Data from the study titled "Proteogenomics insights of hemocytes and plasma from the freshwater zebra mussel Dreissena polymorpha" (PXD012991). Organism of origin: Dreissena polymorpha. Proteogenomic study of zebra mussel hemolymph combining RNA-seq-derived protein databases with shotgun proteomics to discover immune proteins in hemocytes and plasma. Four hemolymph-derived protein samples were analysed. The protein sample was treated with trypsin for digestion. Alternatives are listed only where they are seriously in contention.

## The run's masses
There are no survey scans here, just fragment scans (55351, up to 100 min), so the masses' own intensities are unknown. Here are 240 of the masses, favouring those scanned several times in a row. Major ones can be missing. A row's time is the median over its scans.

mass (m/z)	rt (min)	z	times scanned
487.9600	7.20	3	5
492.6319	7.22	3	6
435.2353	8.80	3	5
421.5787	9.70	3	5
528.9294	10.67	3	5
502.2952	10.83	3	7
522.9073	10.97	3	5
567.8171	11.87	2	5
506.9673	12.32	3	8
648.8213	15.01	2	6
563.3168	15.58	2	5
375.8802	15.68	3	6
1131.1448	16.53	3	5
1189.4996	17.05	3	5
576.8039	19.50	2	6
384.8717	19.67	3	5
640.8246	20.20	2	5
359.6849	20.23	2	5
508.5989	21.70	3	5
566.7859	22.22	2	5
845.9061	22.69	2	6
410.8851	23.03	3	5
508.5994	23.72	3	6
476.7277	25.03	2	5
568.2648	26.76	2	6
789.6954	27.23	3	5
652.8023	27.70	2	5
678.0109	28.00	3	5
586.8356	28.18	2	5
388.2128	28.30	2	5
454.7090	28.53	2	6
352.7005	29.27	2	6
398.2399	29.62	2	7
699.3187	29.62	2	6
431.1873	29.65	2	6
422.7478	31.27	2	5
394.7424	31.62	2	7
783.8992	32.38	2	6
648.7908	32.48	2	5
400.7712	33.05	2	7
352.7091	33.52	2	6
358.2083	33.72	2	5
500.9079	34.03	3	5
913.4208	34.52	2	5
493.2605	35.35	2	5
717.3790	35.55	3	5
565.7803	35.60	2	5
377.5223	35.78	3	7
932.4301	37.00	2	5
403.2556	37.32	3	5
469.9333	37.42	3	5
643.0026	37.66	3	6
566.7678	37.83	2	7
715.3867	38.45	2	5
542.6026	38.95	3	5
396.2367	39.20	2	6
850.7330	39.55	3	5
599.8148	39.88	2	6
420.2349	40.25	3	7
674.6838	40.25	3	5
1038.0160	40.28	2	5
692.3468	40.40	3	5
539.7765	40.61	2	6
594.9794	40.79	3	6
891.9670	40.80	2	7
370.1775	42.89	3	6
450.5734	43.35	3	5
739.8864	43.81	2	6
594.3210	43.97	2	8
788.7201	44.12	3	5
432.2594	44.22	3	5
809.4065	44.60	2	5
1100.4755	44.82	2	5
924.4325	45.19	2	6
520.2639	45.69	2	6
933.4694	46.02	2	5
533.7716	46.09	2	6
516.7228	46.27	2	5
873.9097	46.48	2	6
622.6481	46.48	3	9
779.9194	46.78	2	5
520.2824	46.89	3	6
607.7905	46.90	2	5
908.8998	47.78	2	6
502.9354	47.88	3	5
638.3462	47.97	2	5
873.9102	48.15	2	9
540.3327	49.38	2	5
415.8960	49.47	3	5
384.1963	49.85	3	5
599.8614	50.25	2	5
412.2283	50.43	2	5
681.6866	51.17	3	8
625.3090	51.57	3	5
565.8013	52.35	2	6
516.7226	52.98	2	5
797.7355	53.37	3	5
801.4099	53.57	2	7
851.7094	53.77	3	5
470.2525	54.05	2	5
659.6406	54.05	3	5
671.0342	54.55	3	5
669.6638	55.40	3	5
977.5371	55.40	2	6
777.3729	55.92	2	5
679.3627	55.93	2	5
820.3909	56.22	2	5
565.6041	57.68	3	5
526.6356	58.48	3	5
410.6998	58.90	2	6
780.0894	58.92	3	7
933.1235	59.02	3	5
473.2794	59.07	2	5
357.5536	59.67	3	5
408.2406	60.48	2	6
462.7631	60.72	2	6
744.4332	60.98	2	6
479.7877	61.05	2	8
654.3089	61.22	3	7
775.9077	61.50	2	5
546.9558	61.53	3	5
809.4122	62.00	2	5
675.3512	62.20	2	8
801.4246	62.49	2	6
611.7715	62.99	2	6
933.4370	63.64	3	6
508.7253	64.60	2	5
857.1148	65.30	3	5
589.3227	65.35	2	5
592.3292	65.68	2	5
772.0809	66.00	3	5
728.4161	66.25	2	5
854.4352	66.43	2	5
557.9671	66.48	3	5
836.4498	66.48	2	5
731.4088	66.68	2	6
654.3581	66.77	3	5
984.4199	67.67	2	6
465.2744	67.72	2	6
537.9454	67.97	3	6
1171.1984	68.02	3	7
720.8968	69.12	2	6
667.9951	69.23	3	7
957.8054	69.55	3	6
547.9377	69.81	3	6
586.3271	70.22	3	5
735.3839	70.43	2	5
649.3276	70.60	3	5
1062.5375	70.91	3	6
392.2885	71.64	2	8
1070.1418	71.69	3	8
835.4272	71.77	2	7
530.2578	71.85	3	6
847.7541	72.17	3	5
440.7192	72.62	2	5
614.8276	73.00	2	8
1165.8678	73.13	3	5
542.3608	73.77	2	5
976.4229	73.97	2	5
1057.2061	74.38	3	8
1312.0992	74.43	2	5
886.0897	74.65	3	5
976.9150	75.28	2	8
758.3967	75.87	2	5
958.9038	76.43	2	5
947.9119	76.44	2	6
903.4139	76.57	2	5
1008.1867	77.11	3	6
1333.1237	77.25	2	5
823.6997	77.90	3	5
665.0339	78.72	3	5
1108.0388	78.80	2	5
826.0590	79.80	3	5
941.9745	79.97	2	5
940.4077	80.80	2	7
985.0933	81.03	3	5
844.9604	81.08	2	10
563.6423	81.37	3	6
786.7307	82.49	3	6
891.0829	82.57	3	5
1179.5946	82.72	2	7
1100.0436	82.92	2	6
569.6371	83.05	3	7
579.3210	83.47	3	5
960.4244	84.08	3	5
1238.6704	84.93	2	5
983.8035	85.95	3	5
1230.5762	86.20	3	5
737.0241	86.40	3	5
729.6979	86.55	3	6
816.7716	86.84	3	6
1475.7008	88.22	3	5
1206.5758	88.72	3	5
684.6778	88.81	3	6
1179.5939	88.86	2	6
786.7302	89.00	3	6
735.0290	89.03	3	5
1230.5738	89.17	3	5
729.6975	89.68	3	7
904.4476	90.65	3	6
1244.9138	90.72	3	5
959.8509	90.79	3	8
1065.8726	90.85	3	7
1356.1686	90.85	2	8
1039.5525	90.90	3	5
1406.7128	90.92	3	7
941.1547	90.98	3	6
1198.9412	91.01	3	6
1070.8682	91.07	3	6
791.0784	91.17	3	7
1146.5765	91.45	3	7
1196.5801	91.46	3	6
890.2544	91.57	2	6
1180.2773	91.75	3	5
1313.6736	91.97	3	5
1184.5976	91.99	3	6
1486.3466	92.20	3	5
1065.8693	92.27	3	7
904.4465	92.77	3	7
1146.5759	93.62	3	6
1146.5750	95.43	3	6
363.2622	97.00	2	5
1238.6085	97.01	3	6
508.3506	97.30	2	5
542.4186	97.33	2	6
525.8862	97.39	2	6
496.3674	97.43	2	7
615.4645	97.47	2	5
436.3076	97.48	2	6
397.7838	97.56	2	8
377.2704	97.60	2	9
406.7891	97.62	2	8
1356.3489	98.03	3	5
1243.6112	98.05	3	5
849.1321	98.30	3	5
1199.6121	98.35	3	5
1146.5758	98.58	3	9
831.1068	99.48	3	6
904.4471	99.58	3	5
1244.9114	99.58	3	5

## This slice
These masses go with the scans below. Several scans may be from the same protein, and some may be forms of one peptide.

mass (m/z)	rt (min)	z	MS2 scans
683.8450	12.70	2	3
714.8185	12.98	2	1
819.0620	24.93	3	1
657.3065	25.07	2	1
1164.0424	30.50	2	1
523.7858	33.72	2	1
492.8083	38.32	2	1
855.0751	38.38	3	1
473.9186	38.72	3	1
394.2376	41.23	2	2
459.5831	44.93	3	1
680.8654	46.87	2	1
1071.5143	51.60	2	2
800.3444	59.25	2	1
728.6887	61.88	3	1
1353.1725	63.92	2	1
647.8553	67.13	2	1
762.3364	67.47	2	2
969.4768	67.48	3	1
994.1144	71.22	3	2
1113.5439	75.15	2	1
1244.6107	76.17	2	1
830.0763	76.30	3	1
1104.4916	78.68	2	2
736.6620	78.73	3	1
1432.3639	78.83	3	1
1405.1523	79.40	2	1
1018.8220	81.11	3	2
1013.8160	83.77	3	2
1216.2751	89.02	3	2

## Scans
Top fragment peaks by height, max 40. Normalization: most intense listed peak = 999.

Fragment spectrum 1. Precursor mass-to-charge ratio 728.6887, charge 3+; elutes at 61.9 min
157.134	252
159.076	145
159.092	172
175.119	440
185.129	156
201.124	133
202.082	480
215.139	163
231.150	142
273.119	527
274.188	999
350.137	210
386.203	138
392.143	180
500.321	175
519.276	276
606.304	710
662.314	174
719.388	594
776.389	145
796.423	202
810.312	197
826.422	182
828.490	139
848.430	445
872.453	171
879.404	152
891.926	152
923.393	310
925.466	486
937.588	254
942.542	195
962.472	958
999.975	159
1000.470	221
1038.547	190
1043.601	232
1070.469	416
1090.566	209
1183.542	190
Sequence: KFEDMLDNTKNELSGGVMR
Posterior probability: 0.90
Runners-up: n/a
Protein: Formin-binding protein 1-like (DPMN_154553, A0A9D4FR11)
Fragment matches: y1 at 175.119, internal SGG at 202.082, internal FED at 392.143, y5 at 519.276, y6 at 606.304, y7 at 719.388, y8 at 848.430, y9 at 962.472, y10 at 1090.566

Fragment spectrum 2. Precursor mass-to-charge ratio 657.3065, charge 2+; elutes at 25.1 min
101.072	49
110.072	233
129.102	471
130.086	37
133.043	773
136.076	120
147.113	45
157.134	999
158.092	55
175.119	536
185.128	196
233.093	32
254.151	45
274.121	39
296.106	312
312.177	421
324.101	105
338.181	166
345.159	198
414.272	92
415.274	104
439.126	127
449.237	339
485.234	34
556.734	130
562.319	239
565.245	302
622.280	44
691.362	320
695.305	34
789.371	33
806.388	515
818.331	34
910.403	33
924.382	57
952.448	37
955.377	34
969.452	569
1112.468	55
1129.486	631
Sequence: AIC(cam)YDELHHR
Posterior probability: 0.99
Runners-up: n/a
Protein: Uncharacterized protein (DPMN_115292, A0A9D4KM63)
Fragment matches: imm(H) at 110.072, imm(C(cam)) at 133.043, imm(Y) at 136.076, a2 at 157.134, y1-NH3 at 158.092, y1 at 175.119, b2 at 185.128, internal IC(cam) at 274.121, internal C(cam)Y-CO at 296.106, y2 at 312.177, internal C(cam)Y at 324.101, b3 at 345.159, internal C(cam)YD at 439.126, y3 at 449.237, y7^2 at 485.234, y8-NH3^2 at 556.734, y4 at 562.319, y8^2 at 565.245, y5 at 691.362, y6-NH3 at 789.371, y6 at 806.388, y7 at 969.452, y8 at 1129.486

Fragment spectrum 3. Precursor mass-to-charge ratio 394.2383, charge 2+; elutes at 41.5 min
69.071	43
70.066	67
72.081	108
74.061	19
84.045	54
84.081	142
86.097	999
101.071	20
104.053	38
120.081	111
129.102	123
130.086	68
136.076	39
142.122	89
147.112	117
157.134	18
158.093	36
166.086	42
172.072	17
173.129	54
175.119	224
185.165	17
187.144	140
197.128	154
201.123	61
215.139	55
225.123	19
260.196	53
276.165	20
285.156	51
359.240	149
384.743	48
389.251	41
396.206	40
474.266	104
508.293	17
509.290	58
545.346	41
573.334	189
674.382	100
Sequence: ITVDALR
Posterior probability: 0.99
Runners-up: n/a
Protein: Arginine kinase (DPMN_052597, A0A9D4CLS7)
Fragment matches: imm(V) at 72.081, imm(T) at 74.061, imm(L/I) at 86.097, y1-NH3 at 158.093, internal TV-CO at 173.129, y1 at 175.119, a2 at 187.144, b2-H2O at 197.128, internal TV at 201.123, b2 at 215.139, y3 at 359.240, y4 at 474.266, y5 at 573.334, y6 at 674.382

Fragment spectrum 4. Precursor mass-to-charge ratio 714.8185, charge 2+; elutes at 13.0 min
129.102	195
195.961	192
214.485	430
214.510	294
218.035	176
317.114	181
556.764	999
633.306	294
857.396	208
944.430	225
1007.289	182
Sequence: SNDPASSHSHFSR
Posterior probability: 0.90
Runners-up: n/a
Protein: G-protein coupled receptors family 1 profile domain-containing protein (DPMN_116975, A0A9D4KP62)
Fragment matches: b3 at 317.114, y10^2 at 556.764, y5 at 633.306, y7 at 857.396, y8 at 944.430

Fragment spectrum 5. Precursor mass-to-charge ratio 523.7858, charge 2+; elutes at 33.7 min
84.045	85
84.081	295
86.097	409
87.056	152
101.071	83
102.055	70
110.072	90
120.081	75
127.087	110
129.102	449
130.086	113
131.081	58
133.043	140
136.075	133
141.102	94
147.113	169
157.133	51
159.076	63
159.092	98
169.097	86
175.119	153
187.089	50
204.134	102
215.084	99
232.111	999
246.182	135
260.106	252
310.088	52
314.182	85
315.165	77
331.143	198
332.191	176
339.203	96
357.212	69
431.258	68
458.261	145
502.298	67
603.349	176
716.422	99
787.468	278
Sequence: C(cam)VAITAVQGK
Posterior probability: 0.99
Runners-up: n/a
Protein: Uncharacterized protein (DPMN_115292, A0A9D4KM63)
Fragment matches: imm(Q-NH3) at 84.045, imm(K-NH3) at 84.081, imm(L/I) at 86.097, imm(Q) at 101.071, y1-H2O at 129.102, y1-NH3 at 130.086, a1 at 133.043, y1 at 147.113, y2 at 204.134, a2 at 232.111, b2 at 260.106, y3-H2O at 314.182, y3-NH3 at 315.165, b3 at 331.143, y3 at 332.191, internal AITA at 357.212, y4 at 431.258, y5 at 502.298, y6 at 603.349, y7 at 716.422, y8 at 787.468

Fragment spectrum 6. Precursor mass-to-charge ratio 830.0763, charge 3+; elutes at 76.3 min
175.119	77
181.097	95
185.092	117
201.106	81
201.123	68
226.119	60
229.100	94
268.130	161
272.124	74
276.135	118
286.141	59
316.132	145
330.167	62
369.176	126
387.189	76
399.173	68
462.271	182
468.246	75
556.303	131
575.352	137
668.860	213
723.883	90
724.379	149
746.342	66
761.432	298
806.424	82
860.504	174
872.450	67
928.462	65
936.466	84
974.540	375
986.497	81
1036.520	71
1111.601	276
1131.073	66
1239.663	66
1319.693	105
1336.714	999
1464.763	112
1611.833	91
Sequence: MPSTTVEMFQPQHNVWLSLSR
Posterior probability: 0.99
Runners-up: n/a
Protein: Uncharacterized protein (DPMN_131114, A0A9D4H414)
Fragment matches: y1 at 175.119, internal PS at 185.092, a2 at 201.106, internal TV at 201.123, internal QP at 226.119, b2 at 229.100, internal PST-H2O at 268.130, internal FQ at 276.135, internal PST at 286.141, b3 at 316.132, internal TVE at 330.167, internal PSTT at 387.189, b4-H2O at 399.173, y4 at 462.271, y9^2 at 556.303, y5 at 575.352, y11^2 at 668.860, y12-H2O^2 at 723.883, y12-NH3^2 at 724.379, b7 at 746.342, y6 at 761.432, y13^2 at 806.424, y7 at 860.504, y15^2 at 936.466, y8 at 974.540, y17^2 at 1036.520, y9 at 1111.601, y10 at 1239.663, y11-NH3 at 1319.693, y11 at 1336.714, y12 at 1464.763, y13 at 1611.833

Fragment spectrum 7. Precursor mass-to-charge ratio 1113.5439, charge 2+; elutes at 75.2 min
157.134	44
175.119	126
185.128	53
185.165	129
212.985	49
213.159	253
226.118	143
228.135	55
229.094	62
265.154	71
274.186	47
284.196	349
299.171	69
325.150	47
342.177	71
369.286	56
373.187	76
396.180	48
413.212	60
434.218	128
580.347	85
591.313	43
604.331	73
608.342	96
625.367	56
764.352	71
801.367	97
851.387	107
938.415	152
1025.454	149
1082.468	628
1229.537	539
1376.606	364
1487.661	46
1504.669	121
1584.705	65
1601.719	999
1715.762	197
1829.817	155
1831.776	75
Sequence: LVALNNPQFFGSSSC(cam)GLC(cam)VR
Posterior probability: 0.99
Runners-up: n/a
Protein: Uncharacterized protein (DPMN_131114, A0A9D4H414)
Fragment matches: internal AL-CO at 157.134, y1 at 175.119, internal AL at 185.128, a2 at 185.165, b2 at 213.159, internal PQ at 226.118, internal LN at 228.135, internal NN at 229.094, y2 at 274.186, b3 at 284.196, internal ALN at 299.171, internal LNN at 342.177, internal PQF at 373.187, internal ALNN at 413.212, y3 at 434.218, y5 at 604.331, b6-NH3 at 608.342, b6 at 625.367, y6 at 764.352, y14^2 at 801.367, y7 at 851.387, y8 at 938.415, y9 at 1025.454, y10 at 1082.468, y11 at 1229.537, y12 at 1376.606, y13 at 1504.669, y14-NH3 at 1584.705, y14 at 1601.719, y15 at 1715.762, y16 at 1829.817

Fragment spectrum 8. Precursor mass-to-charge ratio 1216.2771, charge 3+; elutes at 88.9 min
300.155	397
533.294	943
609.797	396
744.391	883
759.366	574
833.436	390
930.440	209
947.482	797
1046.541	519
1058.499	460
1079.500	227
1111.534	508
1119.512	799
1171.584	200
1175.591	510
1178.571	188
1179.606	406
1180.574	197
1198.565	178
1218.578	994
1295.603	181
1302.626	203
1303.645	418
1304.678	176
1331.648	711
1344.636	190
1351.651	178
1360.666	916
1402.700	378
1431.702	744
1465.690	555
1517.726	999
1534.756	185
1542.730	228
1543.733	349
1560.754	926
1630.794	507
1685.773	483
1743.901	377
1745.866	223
Sequence: no confident match
A peptide near this m/z would explain some peaks: SLDPEGFGYYMIQDC(cam)IFTFK [z=2] - y7 at 930.440, y8 at 1058.499, y9 at 1171.584, y10 at 1302.626, y11 at 1465.690, y13 at 1685.773

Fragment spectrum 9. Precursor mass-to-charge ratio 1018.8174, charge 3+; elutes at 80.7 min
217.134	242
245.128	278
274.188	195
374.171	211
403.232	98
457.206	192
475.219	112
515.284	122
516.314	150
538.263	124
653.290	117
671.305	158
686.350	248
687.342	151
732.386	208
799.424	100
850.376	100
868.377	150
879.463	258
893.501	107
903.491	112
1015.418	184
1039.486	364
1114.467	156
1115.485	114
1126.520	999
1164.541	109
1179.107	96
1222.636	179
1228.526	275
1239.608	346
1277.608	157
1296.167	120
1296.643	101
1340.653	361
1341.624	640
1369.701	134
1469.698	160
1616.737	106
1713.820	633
Sequence: TAEHVDNTM(ox)VNLPFETLSC(cam)FSEIEVR
Posterior probability: 0.90
Runners-up: n/a
Protein: Uncharacterized protein (DPMN_115292, A0A9D4KM63)
Fragment matches: internal PF-CO at 217.134, internal PF at 245.128, y2 at 274.188, internal PFE at 374.171, y3 at 403.232, internal PFET at 475.219, y4 at 516.314, b5 at 538.263, b6 at 653.290, b12^2 at 671.305, y6 at 732.386, b8-H2O at 850.376, b8 at 868.377, y7 at 879.463, b9 at 1015.418, y8 at 1039.486, y9 at 1126.520, b11 at 1228.526, y10 at 1239.608, b12-CH4SO at 1277.608, y11 at 1340.653, b12 at 1341.624, y12 at 1469.698, y14 at 1713.820

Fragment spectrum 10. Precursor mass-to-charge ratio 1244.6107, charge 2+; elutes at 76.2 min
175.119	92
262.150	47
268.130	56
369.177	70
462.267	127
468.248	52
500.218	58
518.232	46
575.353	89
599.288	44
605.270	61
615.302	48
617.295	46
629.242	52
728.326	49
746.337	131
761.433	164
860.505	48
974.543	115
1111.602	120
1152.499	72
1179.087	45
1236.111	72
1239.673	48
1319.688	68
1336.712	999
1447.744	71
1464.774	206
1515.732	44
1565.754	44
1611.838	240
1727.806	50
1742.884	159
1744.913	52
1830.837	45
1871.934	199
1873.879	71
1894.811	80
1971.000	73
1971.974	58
Same neutral mass as scan 6, at another charge and at about the same time. The peaks in common include scan 6's y6, y7, y8, y9, y10, y11, y12 and y13.
Sequence: MPSTTVEMFQPQHNVWLSLSR
Posterior probability: 0.99
Runners-up: n/a
Protein: Uncharacterized protein (DPMN_131114, A0A9D4H414)
Fragment matches: y1 at 175.119, y2 at 262.150, y4 at 462.267, b5-H2O at 500.218, b5 at 518.232, y5 at 575.353, b6-H2O at 599.288, internal PSTTVE at 615.302, b6 at 617.295, b7-H2O at 728.326, b7 at 746.337, y6 at 761.433, y7 at 860.505, y8 at 974.543, y9 at 1111.602, b10 at 1152.499, y20^2 at 1179.087, precursor-NH3^2 at 1236.111, y10 at 1239.673, y11-NH3 at 1319.688, y11 at 1336.712, y12-NH3 at 1447.744, y12 at 1464.774, y13 at 1611.838, b15 at 1727.806, y14 at 1742.884, y15 at 1871.934, y16 at 1971.000

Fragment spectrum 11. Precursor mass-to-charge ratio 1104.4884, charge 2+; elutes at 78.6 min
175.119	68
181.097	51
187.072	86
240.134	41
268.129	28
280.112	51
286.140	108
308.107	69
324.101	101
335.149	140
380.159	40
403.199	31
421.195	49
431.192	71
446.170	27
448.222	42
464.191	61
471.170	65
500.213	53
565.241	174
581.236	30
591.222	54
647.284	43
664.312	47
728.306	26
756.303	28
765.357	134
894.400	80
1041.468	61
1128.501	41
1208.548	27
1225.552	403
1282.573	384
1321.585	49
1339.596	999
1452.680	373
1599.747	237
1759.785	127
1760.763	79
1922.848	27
Sequence: EGVYC(cam)FLGGPSFETVTEC(cam)R
Posterior probability: 0.99
Runners-up: n/a
Protein: Purine nucleoside phosphorylase (DPMN_126390, A0A9D4JY33)
Fragment matches: y1 at 175.119, b2 at 187.072, b3-H2O at 268.129, internal C(cam)F-CO at 280.112, b3 at 286.140, internal C(cam)F at 308.107, internal YC(cam) at 324.101, y2 at 335.149, b4-H2O at 431.192, y3 at 464.191, internal YC(cam)F at 471.170, y4 at 565.241, b5-H2O at 591.222, y5-NH3 at 647.284, y5 at 664.312, a6 at 728.306, b6 at 756.303, y6 at 765.357, y7 at 894.400, y8 at 1041.468, y9 at 1128.501, y10 at 1225.552, y11 at 1282.573, y12-H2O at 1321.585, y12 at 1339.596, y13 at 1452.680, y14 at 1599.747, y15 at 1759.785, y16 at 1922.848

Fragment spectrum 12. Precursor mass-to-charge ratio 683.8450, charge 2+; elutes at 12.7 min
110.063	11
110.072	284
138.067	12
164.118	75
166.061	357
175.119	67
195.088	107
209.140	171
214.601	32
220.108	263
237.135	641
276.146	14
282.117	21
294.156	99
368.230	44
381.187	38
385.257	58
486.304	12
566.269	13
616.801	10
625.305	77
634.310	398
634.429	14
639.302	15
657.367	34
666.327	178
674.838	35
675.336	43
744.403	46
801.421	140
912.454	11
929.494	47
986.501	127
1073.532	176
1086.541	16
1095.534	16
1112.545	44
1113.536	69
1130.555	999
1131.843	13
Sequence: VHGSGQGSGNTPIR
Posterior probability: 0.99
Runners-up: n/a
Protein: Uncharacterized protein (DPMN_131114, A0A9D4H414)
Fragment matches: imm(H) at 110.072, y1 at 175.119, internal HG at 195.088, a2 at 209.140, b2 at 237.135, b3-H2O at 276.146, internal HGS at 282.117, b3 at 294.156, y3-NH3 at 368.230, b4 at 381.187, y3 at 385.257, y4 at 486.304, b6 at 566.269, y13-H2O^2 at 625.305, y13^2 at 634.310, y6 at 657.367, precursor-H2O^2 at 674.838, precursor-NH3^2 at 675.336, y7 at 744.403, y8 at 801.421, y9-NH3 at 912.454, y10 at 986.501, y11 at 1073.532, y12-H2O at 1112.545, y12-NH3 at 1113.536, y12 at 1130.555

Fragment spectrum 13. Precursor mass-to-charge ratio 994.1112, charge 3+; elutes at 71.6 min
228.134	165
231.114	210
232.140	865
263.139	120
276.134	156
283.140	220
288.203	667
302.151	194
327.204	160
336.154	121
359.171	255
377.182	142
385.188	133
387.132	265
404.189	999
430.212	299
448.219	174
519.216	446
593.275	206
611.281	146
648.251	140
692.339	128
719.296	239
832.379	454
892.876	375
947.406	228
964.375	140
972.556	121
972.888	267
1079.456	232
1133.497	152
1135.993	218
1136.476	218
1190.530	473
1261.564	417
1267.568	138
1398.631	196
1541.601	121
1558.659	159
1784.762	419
Sequence: GAFTAYVINVC(cam)PEC(cam)HAGSVDLAEN(deam)GDGR
Posterior probability: 0.99
Runners-up: n/a
Protein: Uncharacterized protein (DPMN_131114, A0A9D4H414)
Fragment matches: internal IN at 228.134, y2 at 232.140, internal YV at 263.139, b3 at 276.134, internal VIN at 327.204, internal TAY at 336.154, b4-H2O at 359.171, b4 at 377.182, internal C(cam)PE at 387.132, y4 at 404.189, b5-H2O at 430.212, b5 at 448.219, y5 at 519.216, b6-H2O at 593.275, b6 at 611.281, b7-H2O at 692.339, y7 at 719.296, y8 at 832.379, y17^2 at 892.876, y9 at 947.406, y18-NH3^2 at 964.375, y18^2 at 972.888, y20^2 at 1079.456, y11 at 1133.497, y21^2 at 1135.993, y12 at 1190.530, y13 at 1261.564, y14 at 1398.631, y15 at 1558.659, y17 at 1784.762

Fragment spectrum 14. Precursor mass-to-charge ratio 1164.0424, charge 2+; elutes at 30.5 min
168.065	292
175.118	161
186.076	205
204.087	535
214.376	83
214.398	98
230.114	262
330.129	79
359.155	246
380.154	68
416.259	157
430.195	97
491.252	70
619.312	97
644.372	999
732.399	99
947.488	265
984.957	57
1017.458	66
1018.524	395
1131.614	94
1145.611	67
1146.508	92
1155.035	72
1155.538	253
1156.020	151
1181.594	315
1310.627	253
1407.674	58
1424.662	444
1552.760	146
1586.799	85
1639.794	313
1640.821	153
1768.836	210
Sequence: TQEAEESKNEYASQLQTTNR
Posterior probability: 0.99
Runners-up: n/a
Protein: Formin-binding protein 1-like (DPMN_154553, A0A9D4FR11)
Fragment matches: y1 at 175.118, b2 at 230.114, internal EAE at 330.129, b3 at 359.155, b4 at 430.195, y4 at 491.252, y5 at 619.312, y6 at 732.399, y8 at 947.488, y17^2 at 984.957, b9 at 1017.458, y9 at 1018.524, precursor-H2O^2 at 1155.035, precursor-NH3^2 at 1155.538, y10 at 1181.594, y11 at 1310.627, y12 at 1424.662, y13 at 1552.760, y14 at 1639.794, y15 at 1768.836

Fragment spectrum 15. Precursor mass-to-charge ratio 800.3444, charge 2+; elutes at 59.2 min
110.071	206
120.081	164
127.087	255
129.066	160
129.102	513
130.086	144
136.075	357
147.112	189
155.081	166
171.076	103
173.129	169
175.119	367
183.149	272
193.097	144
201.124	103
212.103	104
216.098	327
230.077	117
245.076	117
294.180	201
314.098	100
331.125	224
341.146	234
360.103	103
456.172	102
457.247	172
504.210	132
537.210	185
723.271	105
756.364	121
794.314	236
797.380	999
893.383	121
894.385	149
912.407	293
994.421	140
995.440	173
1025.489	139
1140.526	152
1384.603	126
Sequence: TNDEDIDPNEYFK
Posterior probability: 0.99
Runners-up: n/a
Protein: Lysine--tRNA ligase (DPMN_170395, A0A9D4IE83)
Fragment matches: imm(F) at 120.081, y1-H2O at 129.102, y1-NH3 at 130.086, imm(Y) at 136.075, y1 at 147.112, internal PN at 212.103, b2 at 216.098, internal ND at 230.077, internal DE at 245.076, y2 at 294.180, b3-NH3 at 314.098, b3 at 331.125, internal PNE at 341.146, internal DED at 360.103, internal DPNE at 456.172, y3 at 457.247, internal PNEY at 504.210, y6 at 797.380, y7-H2O at 894.385, y7 at 912.407, y8 at 1025.489, y9 at 1140.526, y11 at 1384.603

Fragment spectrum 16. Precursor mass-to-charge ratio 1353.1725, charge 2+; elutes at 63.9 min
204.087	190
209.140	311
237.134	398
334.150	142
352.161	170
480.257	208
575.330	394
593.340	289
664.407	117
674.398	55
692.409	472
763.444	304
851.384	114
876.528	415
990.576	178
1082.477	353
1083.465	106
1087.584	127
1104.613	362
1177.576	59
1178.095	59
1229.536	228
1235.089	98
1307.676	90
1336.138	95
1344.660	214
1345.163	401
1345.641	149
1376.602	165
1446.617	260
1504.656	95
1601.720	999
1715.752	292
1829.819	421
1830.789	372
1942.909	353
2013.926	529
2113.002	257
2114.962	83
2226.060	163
Relative to scan 7, the neutral mass is about 479.26 Da heavier. Shared peaks include scan 7's y7, y10, y11, y12, y13, y14, y15 and y16. Shifted by that mass: scan 7's b2 to 692.409 (b6 here), b3 to 763.444 (b7 here), b6 to 1104.613 (b10 here).
Sequence: HVDKLVALNNPQFFGSSSC(cam)GLC(cam)VR
Posterior probability: 0.99
Runners-up: n/a
Protein: Uncharacterized protein (DPMN_131114, A0A9D4H414)
Fragment matches: a2 at 209.140, b2 at 237.134, b3-H2O at 334.150, b3 at 352.161, b4 at 480.257, b5-H2O at 575.330, b5 at 593.340, b6-H2O at 674.398, b6 at 692.409, b7 at 763.444, y7 at 851.384, b8 at 876.528, b9 at 990.576, y10 at 1082.477, b10-NH3 at 1087.584, b10 at 1104.613, y21^2 at 1177.576, y11 at 1229.536, y22^2 at 1235.089, precursor-NH3^2 at 1344.660, precursor-NH3^2 M+1 at 1345.163, y12 at 1376.602, y13 at 1504.656, y14 at 1601.720, y15 at 1715.752, y16 at 1829.819, y17 at 1942.909, y18 at 2013.926, y19 at 2113.002, y20 at 2226.060

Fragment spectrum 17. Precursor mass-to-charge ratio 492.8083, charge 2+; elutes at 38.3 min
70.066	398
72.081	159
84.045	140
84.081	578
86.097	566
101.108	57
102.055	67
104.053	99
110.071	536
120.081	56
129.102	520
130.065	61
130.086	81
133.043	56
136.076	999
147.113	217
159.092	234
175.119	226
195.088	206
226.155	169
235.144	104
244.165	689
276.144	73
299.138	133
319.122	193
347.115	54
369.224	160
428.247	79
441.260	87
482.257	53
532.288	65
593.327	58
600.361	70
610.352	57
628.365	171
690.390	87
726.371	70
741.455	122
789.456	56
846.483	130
Sequence: KGELSIIPK
Posterior probability: 0.98
Runners-up: n/a
Protein: Lysine--tRNA ligase (DPMN_170395, A0A9D4IE83)
Fragment matches: imm(P) at 70.066, imm(E-H2O) at 84.045, imm(K-NH3) at 84.081, imm(L/I) at 86.097, a1 at 101.108, imm(E) at 102.055, y1-H2O at 129.102, y1-NH3 at 130.086, y1 at 147.113, y2-H2O at 226.155, y2 at 244.165, b4 at 428.247, b6-H2O at 610.352, b6 at 628.365, b7 at 741.455

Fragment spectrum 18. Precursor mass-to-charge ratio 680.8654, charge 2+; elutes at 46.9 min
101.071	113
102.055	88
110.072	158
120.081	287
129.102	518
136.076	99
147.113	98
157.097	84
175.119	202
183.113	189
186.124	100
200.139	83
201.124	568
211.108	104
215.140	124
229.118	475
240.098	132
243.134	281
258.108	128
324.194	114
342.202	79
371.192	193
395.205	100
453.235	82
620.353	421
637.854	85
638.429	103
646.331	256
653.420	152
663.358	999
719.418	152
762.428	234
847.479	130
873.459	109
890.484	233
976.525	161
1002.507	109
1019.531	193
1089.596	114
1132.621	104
Sequence: EVLEQVPK(carb)GYR
Posterior probability: 0.90
Runners-up: n/a
Protein: Serine-threonine/tyrosine-protein kinase catalytic domain-containing protein (DPMN_083916, A0A9D3YC84)
Fragment matches: imm(Q) at 101.071, a1 at 102.055, imm(Y) at 136.076, y1 at 175.119, a2 at 201.124, b2-H2O at 211.108, internal LE-CO at 215.140, b2 at 229.118, internal EQ-H2O at 240.098, internal LE at 243.134, internal EQ at 258.108, b3-H2O at 324.194, b3 at 342.202, internal LEQ at 371.192, y3 at 395.205, b4-H2O at 453.235, y5-NH3 at 646.331, y5 at 663.358, y6 at 762.428, y7-NH3 at 873.459, y7 at 890.484, y8-NH3 at 1002.507, y8 at 1019.531, y9 at 1132.621

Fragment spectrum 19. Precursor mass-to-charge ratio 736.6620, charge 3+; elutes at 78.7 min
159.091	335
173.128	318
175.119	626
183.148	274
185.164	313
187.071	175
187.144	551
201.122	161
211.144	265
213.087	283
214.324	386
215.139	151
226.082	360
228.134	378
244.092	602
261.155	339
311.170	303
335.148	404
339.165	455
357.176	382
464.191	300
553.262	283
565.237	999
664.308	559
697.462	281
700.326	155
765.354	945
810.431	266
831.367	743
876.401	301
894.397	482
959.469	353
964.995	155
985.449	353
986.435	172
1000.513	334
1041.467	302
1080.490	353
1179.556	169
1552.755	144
The same neutral mass as scan 11, in a different charge state and at about the same time. The peaks in common include that scan's y1, y2, y3, y4, y5, y6, y7 and y8.
Sequence: EGVYC(cam)FLGGPSFETVTEC(cam)R
Posterior probability: 0.99
Runners-up: n/a
Protein: Purine nucleoside phosphorylase (DPMN_126390, A0A9D4JY33)
Fragment matches: y1 at 175.119, b2 at 187.071, internal LGG at 228.134, y2 at 335.148, y3 at 464.191, y4 at 565.237, y5 at 664.308, y6 at 765.354, y7 at 894.397, y8 at 1041.467, b10 at 1080.490

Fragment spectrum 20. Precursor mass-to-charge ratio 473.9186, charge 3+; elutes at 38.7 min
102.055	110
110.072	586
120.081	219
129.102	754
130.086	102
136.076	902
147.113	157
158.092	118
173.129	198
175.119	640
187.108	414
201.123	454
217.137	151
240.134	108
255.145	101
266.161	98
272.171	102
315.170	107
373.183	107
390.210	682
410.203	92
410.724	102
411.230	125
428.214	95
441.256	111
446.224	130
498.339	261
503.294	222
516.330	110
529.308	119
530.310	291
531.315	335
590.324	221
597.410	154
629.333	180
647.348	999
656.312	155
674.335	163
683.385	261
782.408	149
Sequence: DIKDTTVGSLSQR
Posterior probability: 0.99
Runners-up: n/a
Protein: 26S proteasome non-ATPase regulatory subunit 7 (DPMN_169920, A0A9D4DWX2)
Fragment matches: y1-NH3 at 158.092, y1 at 175.119, a2 at 201.123, y6-H2O^2 at 315.170, y3-NH3 at 373.183, y3 at 390.210, internal KDTT at 446.224, y4 at 503.294, y5 at 590.324, y6-H2O at 629.333, y6 at 647.348, b6 at 674.335

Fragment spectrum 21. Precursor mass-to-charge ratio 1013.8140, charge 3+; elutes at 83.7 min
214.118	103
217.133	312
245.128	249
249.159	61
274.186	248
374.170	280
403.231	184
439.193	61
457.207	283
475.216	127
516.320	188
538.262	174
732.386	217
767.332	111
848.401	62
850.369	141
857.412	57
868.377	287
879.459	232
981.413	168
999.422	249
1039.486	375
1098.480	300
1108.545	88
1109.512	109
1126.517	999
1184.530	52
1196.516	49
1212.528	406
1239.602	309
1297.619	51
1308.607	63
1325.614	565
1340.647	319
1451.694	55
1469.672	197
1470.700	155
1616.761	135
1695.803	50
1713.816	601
Sequence: TAEHVDNTMVNLPFETLSC(cam)FSEIEVR via the M+1 peak
Posterior probability: 0.90
Runners-up: n/a
Protein: Uncharacterized protein (DPMN_115292, A0A9D4KM63)
Fragment matches: internal VN at 214.118, internal PF-CO at 217.133, internal PF at 245.128, y2 at 274.186, internal PFE at 374.170, y3 at 403.231, b4 at 439.193, internal PFET at 475.216, y4 at 516.320, b5 at 538.262, y6 at 732.386, b7 at 767.332, y14-H2O^2 at 848.401, b8-H2O at 850.369, y14^2 at 857.412, b8 at 868.377, y7 at 879.459, b9-H2O at 981.413, b9 at 999.422, y8 at 1039.486, b10 at 1098.480, y9 at 1126.517, a11 at 1184.530, b11 at 1212.528, y10 at 1239.602, a12 at 1297.619, b12 at 1325.614, y11 at 1340.647, y12-H2O at 1451.694, y13 at 1616.761, y14-H2O at 1695.803, y14 at 1713.816

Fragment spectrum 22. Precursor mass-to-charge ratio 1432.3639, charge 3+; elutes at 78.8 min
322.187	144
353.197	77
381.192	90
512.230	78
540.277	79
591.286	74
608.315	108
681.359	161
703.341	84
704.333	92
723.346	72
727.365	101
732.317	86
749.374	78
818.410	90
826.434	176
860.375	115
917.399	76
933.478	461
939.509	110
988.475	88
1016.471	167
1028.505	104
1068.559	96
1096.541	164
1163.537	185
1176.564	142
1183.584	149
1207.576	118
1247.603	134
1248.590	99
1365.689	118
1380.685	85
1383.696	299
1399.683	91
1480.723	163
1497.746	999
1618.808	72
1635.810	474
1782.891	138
Sequence: LHAPNGHVLEDTVNPPWMGYQGVFPGTGVQYPLDQNLPH
Posterior probability: 0.90
Runners-up: n/a
Protein: Uncharacterized protein (DPMN_131114, A0A9D4H414)
Fragment matches: b3 at 322.187, internal PPW at 381.192, internal PPWM at 512.230, internal PGTGVQ at 540.277, y5-NH3 at 591.286, y5 at 608.315, internal PLDQNL at 681.359, y6 at 723.346, b7 at 727.365, internal PPWMGY at 732.317, b14^2 at 749.374, y15^2 at 818.410, b8 at 826.434, y8 at 933.478, b9 at 939.509, b10 at 1068.559, y9 at 1096.541, b11 at 1183.584, b22^2 at 1207.576, b23-NH3^2 at 1248.590, b13-H2O at 1365.689, y12 at 1380.685, b13 at 1383.696, y25^2 at 1399.683, b14-NH3 at 1480.723, b14 at 1497.746, y15-NH3 at 1618.808, y15 at 1635.810, y16 at 1782.891

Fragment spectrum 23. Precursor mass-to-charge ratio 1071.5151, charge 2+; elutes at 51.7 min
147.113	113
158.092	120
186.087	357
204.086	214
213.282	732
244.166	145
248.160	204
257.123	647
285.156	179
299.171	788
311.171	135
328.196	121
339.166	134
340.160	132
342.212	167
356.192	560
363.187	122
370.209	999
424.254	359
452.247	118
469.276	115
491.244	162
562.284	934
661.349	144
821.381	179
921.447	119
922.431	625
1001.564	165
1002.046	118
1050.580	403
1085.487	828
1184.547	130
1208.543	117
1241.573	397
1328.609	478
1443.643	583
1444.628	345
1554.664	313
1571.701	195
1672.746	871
Sequence: none found

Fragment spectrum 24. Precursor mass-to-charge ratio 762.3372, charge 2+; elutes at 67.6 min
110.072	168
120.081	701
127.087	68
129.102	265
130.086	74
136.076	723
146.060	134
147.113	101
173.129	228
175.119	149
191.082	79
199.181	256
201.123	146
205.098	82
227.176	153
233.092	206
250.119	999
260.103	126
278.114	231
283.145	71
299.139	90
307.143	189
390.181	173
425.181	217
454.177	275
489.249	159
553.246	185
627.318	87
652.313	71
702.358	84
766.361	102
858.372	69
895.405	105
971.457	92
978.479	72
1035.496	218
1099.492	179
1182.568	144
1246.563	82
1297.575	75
Sequence: NYFGFENVVM(ox)C(cam)K
Posterior probability: 0.99
Runners-up: n/a
Protein: G-protein coupled receptors family 1 profile domain-containing protein (DPMN_166289, A0A9D4EXQ2)
Fragment matches: imm(F) at 120.081, y1-H2O at 129.102, y1-NH3 at 130.086, imm(Y) at 136.076, y1 at 147.113, internal FG at 205.098, a2 at 250.119, b2-H2O at 260.103, b2 at 278.114, y2 at 307.143, y3-CH4SO at 390.181, b3 at 425.181, y3 at 454.177, y4-CH4SO at 489.249, y4 at 553.246, y5 at 652.313, y6-CH4SO at 702.358, y6 at 766.361, y7 at 895.405, y9-CH4SO at 1035.496, y9 at 1099.492, y10-CH4SO at 1182.568, y10 at 1246.563

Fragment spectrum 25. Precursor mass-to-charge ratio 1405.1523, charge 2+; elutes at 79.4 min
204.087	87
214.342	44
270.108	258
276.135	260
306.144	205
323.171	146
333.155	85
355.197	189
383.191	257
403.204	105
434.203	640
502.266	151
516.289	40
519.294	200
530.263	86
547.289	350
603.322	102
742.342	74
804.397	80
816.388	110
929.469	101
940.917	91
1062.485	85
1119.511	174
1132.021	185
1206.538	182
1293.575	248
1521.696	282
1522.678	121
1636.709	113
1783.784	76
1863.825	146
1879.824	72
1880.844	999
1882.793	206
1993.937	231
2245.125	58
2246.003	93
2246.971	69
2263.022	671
Sequence: TGFQIPGDIPFDDLSSGGSNSNSLNNR
Posterior probability: 0.99
Runners-up: n/a
Protein: Formin-binding protein 1-like (DPMN_154553, A0A9D4FR11)
Fragment matches: internal PGD at 270.108, internal FQ at 276.135, b3 at 306.144, internal GFQ at 333.155, internal IPGD at 383.191, y3 at 403.204, b4 at 434.203, y4 at 516.289, a5 at 519.294, b5-NH3 at 530.263, b5 at 547.289, y5 at 603.322, y7 at 804.397, b8 at 816.388, b9 at 929.469, y18^2 at 940.917, y10 at 1062.485, y11 at 1119.511, y22^2 at 1132.021, y12 at 1206.538, y13 at 1293.575, y15 at 1521.696, y16 at 1636.709, y17 at 1783.784, y18-NH3 at 1863.825, y18 at 1880.844, y19 at 1993.937, y22-NH3 at 2246.003, y22 at 2263.022

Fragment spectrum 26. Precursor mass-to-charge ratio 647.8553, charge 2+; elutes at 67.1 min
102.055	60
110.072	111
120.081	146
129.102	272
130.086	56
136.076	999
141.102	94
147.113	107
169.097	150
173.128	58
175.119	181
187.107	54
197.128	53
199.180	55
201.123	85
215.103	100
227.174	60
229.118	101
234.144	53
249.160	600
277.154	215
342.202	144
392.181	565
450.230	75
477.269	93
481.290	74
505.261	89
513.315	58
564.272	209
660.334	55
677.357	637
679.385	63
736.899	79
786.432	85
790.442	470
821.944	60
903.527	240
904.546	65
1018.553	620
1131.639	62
Sequence: YLDLIINSSTR
Posterior probability: 0.99
Runners-up: n/a
Protein: Lysine--tRNA ligase (DPMN_170395, A0A9D4IE83)
Fragment matches: imm(Y) at 136.076, y1 at 175.119, internal LI-CO at 199.180, internal LD-CO at 201.123, internal LI at 227.174, internal LD at 229.118, a2 at 249.160, b2 at 277.154, internal LDL at 342.202, b3 at 392.181, y4 at 450.230, a4 at 477.269, b4 at 505.261, y5 at 564.272, y6-NH3 at 660.334, y6 at 677.357, y7 at 790.442, y8 at 903.527, y9 at 1018.553, y10 at 1131.639

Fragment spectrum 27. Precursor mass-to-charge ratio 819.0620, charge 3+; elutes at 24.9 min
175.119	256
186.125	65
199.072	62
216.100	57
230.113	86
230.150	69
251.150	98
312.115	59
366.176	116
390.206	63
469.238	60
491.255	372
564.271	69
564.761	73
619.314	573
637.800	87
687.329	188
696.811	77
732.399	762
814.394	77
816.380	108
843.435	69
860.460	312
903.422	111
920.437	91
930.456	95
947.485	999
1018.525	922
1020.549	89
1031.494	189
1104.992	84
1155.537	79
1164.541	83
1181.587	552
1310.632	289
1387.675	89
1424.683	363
Relative to scan 14, the neutral mass is about 128.09 Da heavier. The peaks in common include scan 14's y4, y5, y6, y8, y9, y10, y11 and y12.
Sequence: KTQEAEESKNEYASQLQTTNR
Posterior probability: 0.99
Runners-up: n/a
Protein: Formin-binding protein 1-like (DPMN_154553, A0A9D4FR11)
Fragment matches: y1 at 175.119, internal SQ at 216.100, internal TQ at 230.113, b2 at 230.150, y3 at 390.206, b4-H2O at 469.238, y4 at 491.255, b10-H2O^2 at 564.271, b10-NH3^2 at 564.761, y5 at 619.314, b11^2 at 637.800, b6 at 687.329, y6 at 732.399, b7 at 816.380, y7-NH3 at 843.435, y7 at 860.460, y8-NH3 at 930.456, y8 at 947.485, y9 at 1018.525, b9 at 1031.494, y19-NH3^2 at 1104.992, y20-NH3^2 at 1155.537, y10 at 1181.587, y11 at 1310.632, y12 at 1424.683

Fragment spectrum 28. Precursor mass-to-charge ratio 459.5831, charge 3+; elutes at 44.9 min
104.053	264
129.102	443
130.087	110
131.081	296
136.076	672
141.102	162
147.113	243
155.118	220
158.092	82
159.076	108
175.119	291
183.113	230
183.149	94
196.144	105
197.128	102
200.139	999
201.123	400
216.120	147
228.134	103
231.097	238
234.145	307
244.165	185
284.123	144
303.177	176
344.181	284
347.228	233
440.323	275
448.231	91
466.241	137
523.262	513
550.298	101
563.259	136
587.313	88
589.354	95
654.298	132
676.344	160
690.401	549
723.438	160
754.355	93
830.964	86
Sequence: KLVVPADMGYGAR
Posterior probability: 0.99
Runners-up: n/a
Protein: peptidylprolyl isomerase (DPMN_095461, A0A9D4L7M0)
Fragment matches: imm(M) at 104.053, imm(Y) at 136.076, y1-NH3 at 158.092, y1 at 175.119, internal PAD at 284.123, y3 at 303.177, b4 at 440.323, y4-H2O at 448.231, y4 at 466.241, y5 at 523.262, y6 at 654.298, b7 at 723.438

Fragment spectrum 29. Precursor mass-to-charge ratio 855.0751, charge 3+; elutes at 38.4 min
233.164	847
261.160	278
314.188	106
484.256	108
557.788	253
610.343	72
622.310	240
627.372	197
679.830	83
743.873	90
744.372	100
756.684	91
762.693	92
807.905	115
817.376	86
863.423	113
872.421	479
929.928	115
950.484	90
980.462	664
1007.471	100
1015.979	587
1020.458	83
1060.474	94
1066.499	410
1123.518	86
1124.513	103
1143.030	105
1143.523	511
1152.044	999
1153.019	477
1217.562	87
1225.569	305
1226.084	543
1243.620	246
Sequence: IFGNTATDEQKDEFPNEPAQRR
Posterior probability: 0.99
Runners-up: n/a
Protein: Formin-binding protein 1-like (DPMN_154553, A0A9D4FR11)
Fragment matches: a2 at 233.164, b2 at 261.160, y5^2 at 314.188, y8^2 at 484.256, y9^2 at 557.788, y5-NH3 at 610.343, y10^2 at 622.310, y5 at 627.372, y11^2 at 679.830, y12^2 at 743.873, y12^2 M+1 at 744.372, y13^2 at 807.905, y14-H2O^2 at 863.423, y14^2 at 872.421, y15^2 at 929.928, y8-NH3 at 950.484, y16^2 at 980.462, y17-NH3^2 at 1007.471, y17^2 at 1015.979, b10-NH3 at 1060.474, y18^2 at 1066.499, y19^2 at 1123.518, y20-H2O^2 at 1143.030, y20-NH3^2 at 1143.523, y20^2 at 1152.044, y21^2 at 1225.569, y10 at 1243.620

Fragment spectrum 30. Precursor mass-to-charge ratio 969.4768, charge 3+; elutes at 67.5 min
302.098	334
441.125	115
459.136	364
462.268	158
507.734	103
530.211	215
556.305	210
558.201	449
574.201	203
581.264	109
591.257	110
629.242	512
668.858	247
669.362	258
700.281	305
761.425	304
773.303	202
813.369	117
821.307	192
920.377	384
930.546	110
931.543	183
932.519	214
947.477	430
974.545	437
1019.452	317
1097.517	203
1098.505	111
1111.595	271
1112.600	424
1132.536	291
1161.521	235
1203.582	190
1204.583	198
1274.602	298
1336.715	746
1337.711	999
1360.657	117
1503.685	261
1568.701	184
Sequence: NERM(ox)PSTTVEMFQPQHNVWLSLSR via the M+3 peak
Posterior probability: 0.85
Runners-up: n/a
Protein: Uncharacterized protein (DPMN_131114, A0A9D4H414)
Fragment matches: y4 at 462.268, b9-H2O^2 at 507.734, y9^2 at 556.305, b10^2 at 581.264, y11^2 at 668.858, y11^2 M+1 at 669.362, y6 at 761.425, y8 at 974.545, b10-CH4SO at 1097.517, y9 at 1111.595, y9 M+1 at 1112.600, b10 at 1161.521, y11 at 1336.715, y11 M+1 at 1337.711, b13-CH4SO at 1503.685

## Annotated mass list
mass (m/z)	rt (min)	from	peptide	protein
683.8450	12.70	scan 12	VHGSGQGSGNTPIR	Uncharacterized protein (A0A9D4H414)
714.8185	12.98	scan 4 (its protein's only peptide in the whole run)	SNDPASSHSHFSR	G-protein coupled receptors family 1 profile domain-containing protein (A0A9D4KP62) (rests on one peptide)
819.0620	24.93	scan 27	KTQEAEESKNEYASQLQTTNR	Formin-binding protein 1-like (A0A9D4FR11)
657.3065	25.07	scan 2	AIC(cam)YDELHHR	Uncharacterized protein (A0A9D4KM63)
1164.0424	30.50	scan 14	TQEAEESKNEYASQLQTTNR	Formin-binding protein 1-like (A0A9D4FR11)
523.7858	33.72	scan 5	C(cam)VAITAVQGK	Uncharacterized protein (A0A9D4KM63)
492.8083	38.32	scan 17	KGELSIIPK	Lysine--tRNA ligase (A0A9D4IE83)
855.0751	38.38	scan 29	IFGNTATDEQKDEFPNEPAQRR	Formin-binding protein 1-like (A0A9D4FR11)
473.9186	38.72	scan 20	DIKDTTVGSLSQR	26S proteasome non-ATPase regulatory subunit 7 (A0A9D4DWX2)
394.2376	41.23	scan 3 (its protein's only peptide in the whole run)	ITVDALR	Arginine kinase (A0A9D4CLS7) (rests on one peptide)
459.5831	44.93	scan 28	KLVVPADMGYGAR	peptidylprolyl isomerase (A0A9D4L7M0)
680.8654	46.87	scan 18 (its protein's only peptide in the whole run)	EVLEQVPK(carb)GYR	Serine-threonine/tyrosine-protein kinase catalytic domain-containing protein (A0A9D3YC84) (rests on one peptide)
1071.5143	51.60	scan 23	unknown	-
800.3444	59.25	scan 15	TNDEDIDPNEYFK	Lysine--tRNA ligase (A0A9D4IE83)
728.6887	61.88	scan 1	KFEDMLDNTKNELSGGVMR	Formin-binding protein 1-like (A0A9D4FR11)
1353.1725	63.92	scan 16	HVDKLVALNNPQFFGSSSC(cam)GLC(cam)VR	Uncharacterized protein (A0A9D4H414)
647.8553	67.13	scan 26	YLDLIINSSTR	Lysine--tRNA ligase (A0A9D4IE83)
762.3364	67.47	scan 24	NYFGFENVVM(ox)C(cam)K	G-protein coupled receptors family 1 profile domain-containing protein (A0A9D4EXQ2)
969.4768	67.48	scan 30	NERM(ox)PSTTVEMFQPQHNVWLSLSR via the M+3 peak	Uncharacterized protein (A0A9D4H414)
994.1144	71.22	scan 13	GAFTAYVINVC(cam)PEC(cam)HAGSVDLAEN(deam)GDGR	Uncharacterized protein (A0A9D4H414)
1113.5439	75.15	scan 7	LVALNNPQFFGSSSC(cam)GLC(cam)VR	Uncharacterized protein (A0A9D4H414)
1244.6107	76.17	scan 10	MPSTTVEMFQPQHNVWLSLSR	Uncharacterized protein (A0A9D4H414)
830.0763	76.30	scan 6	MPSTTVEMFQPQHNVWLSLSR	Uncharacterized protein (A0A9D4H414)
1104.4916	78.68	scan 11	EGVYC(cam)FLGGPSFETVTEC(cam)R	Purine nucleoside phosphorylase (A0A9D4JY33)
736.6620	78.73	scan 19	EGVYC(cam)FLGGPSFETVTEC(cam)R	Purine nucleoside phosphorylase (A0A9D4JY33)
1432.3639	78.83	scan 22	LHAPNGHVLEDTVNPPWMGYQGVFPGTGVQYPLDQNLPH	Uncharacterized protein (A0A9D4H414)
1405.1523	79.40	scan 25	TGFQIPGDIPFDDLSSGGSNSNSLNNR	Formin-binding protein 1-like (A0A9D4FR11)
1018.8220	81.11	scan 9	TAEHVDNTM(ox)VNLPFETLSC(cam)FSEIEVR	Uncharacterized protein (A0A9D4KM63)
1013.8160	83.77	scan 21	TAEHVDNTMVNLPFETLSC(cam)FSEIEVR via the M+1 peak	Uncharacterized protein (A0A9D4KM63)
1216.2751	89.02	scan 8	unknown	-

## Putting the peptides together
- Scans 1, 14, 25, 27 and 29: 5 peptides of Formin-binding protein 1-like (DPMN_154553, A0A9D4FR11). These scans cover residues 177-197, 272-298, 334-355 and 434-452 of its 578 residues.
- Scans 2, 5, 9 and 21: 3 peptides of Uncharacterized protein (DPMN_115292, A0A9D4KM63). These scans cover residues 18-43, 140-149 and 286-295 of its 319 residues.
- Scans 6, 7, 10, 12, 13, 16, 22 and 30: 7 peptides of Uncharacterized protein (DPMN_131114, A0A9D4H414). These scans cover residues 61-126, 161-184 and 210-248 of its 248 residues.
- Scans 15, 17 and 26: 3 peptides of Lysine--tRNA ligase (DPMN_170395, A0A9D4IE83). These scans cover residues 44-56, 171-179 and 209-219 of its 243 residues.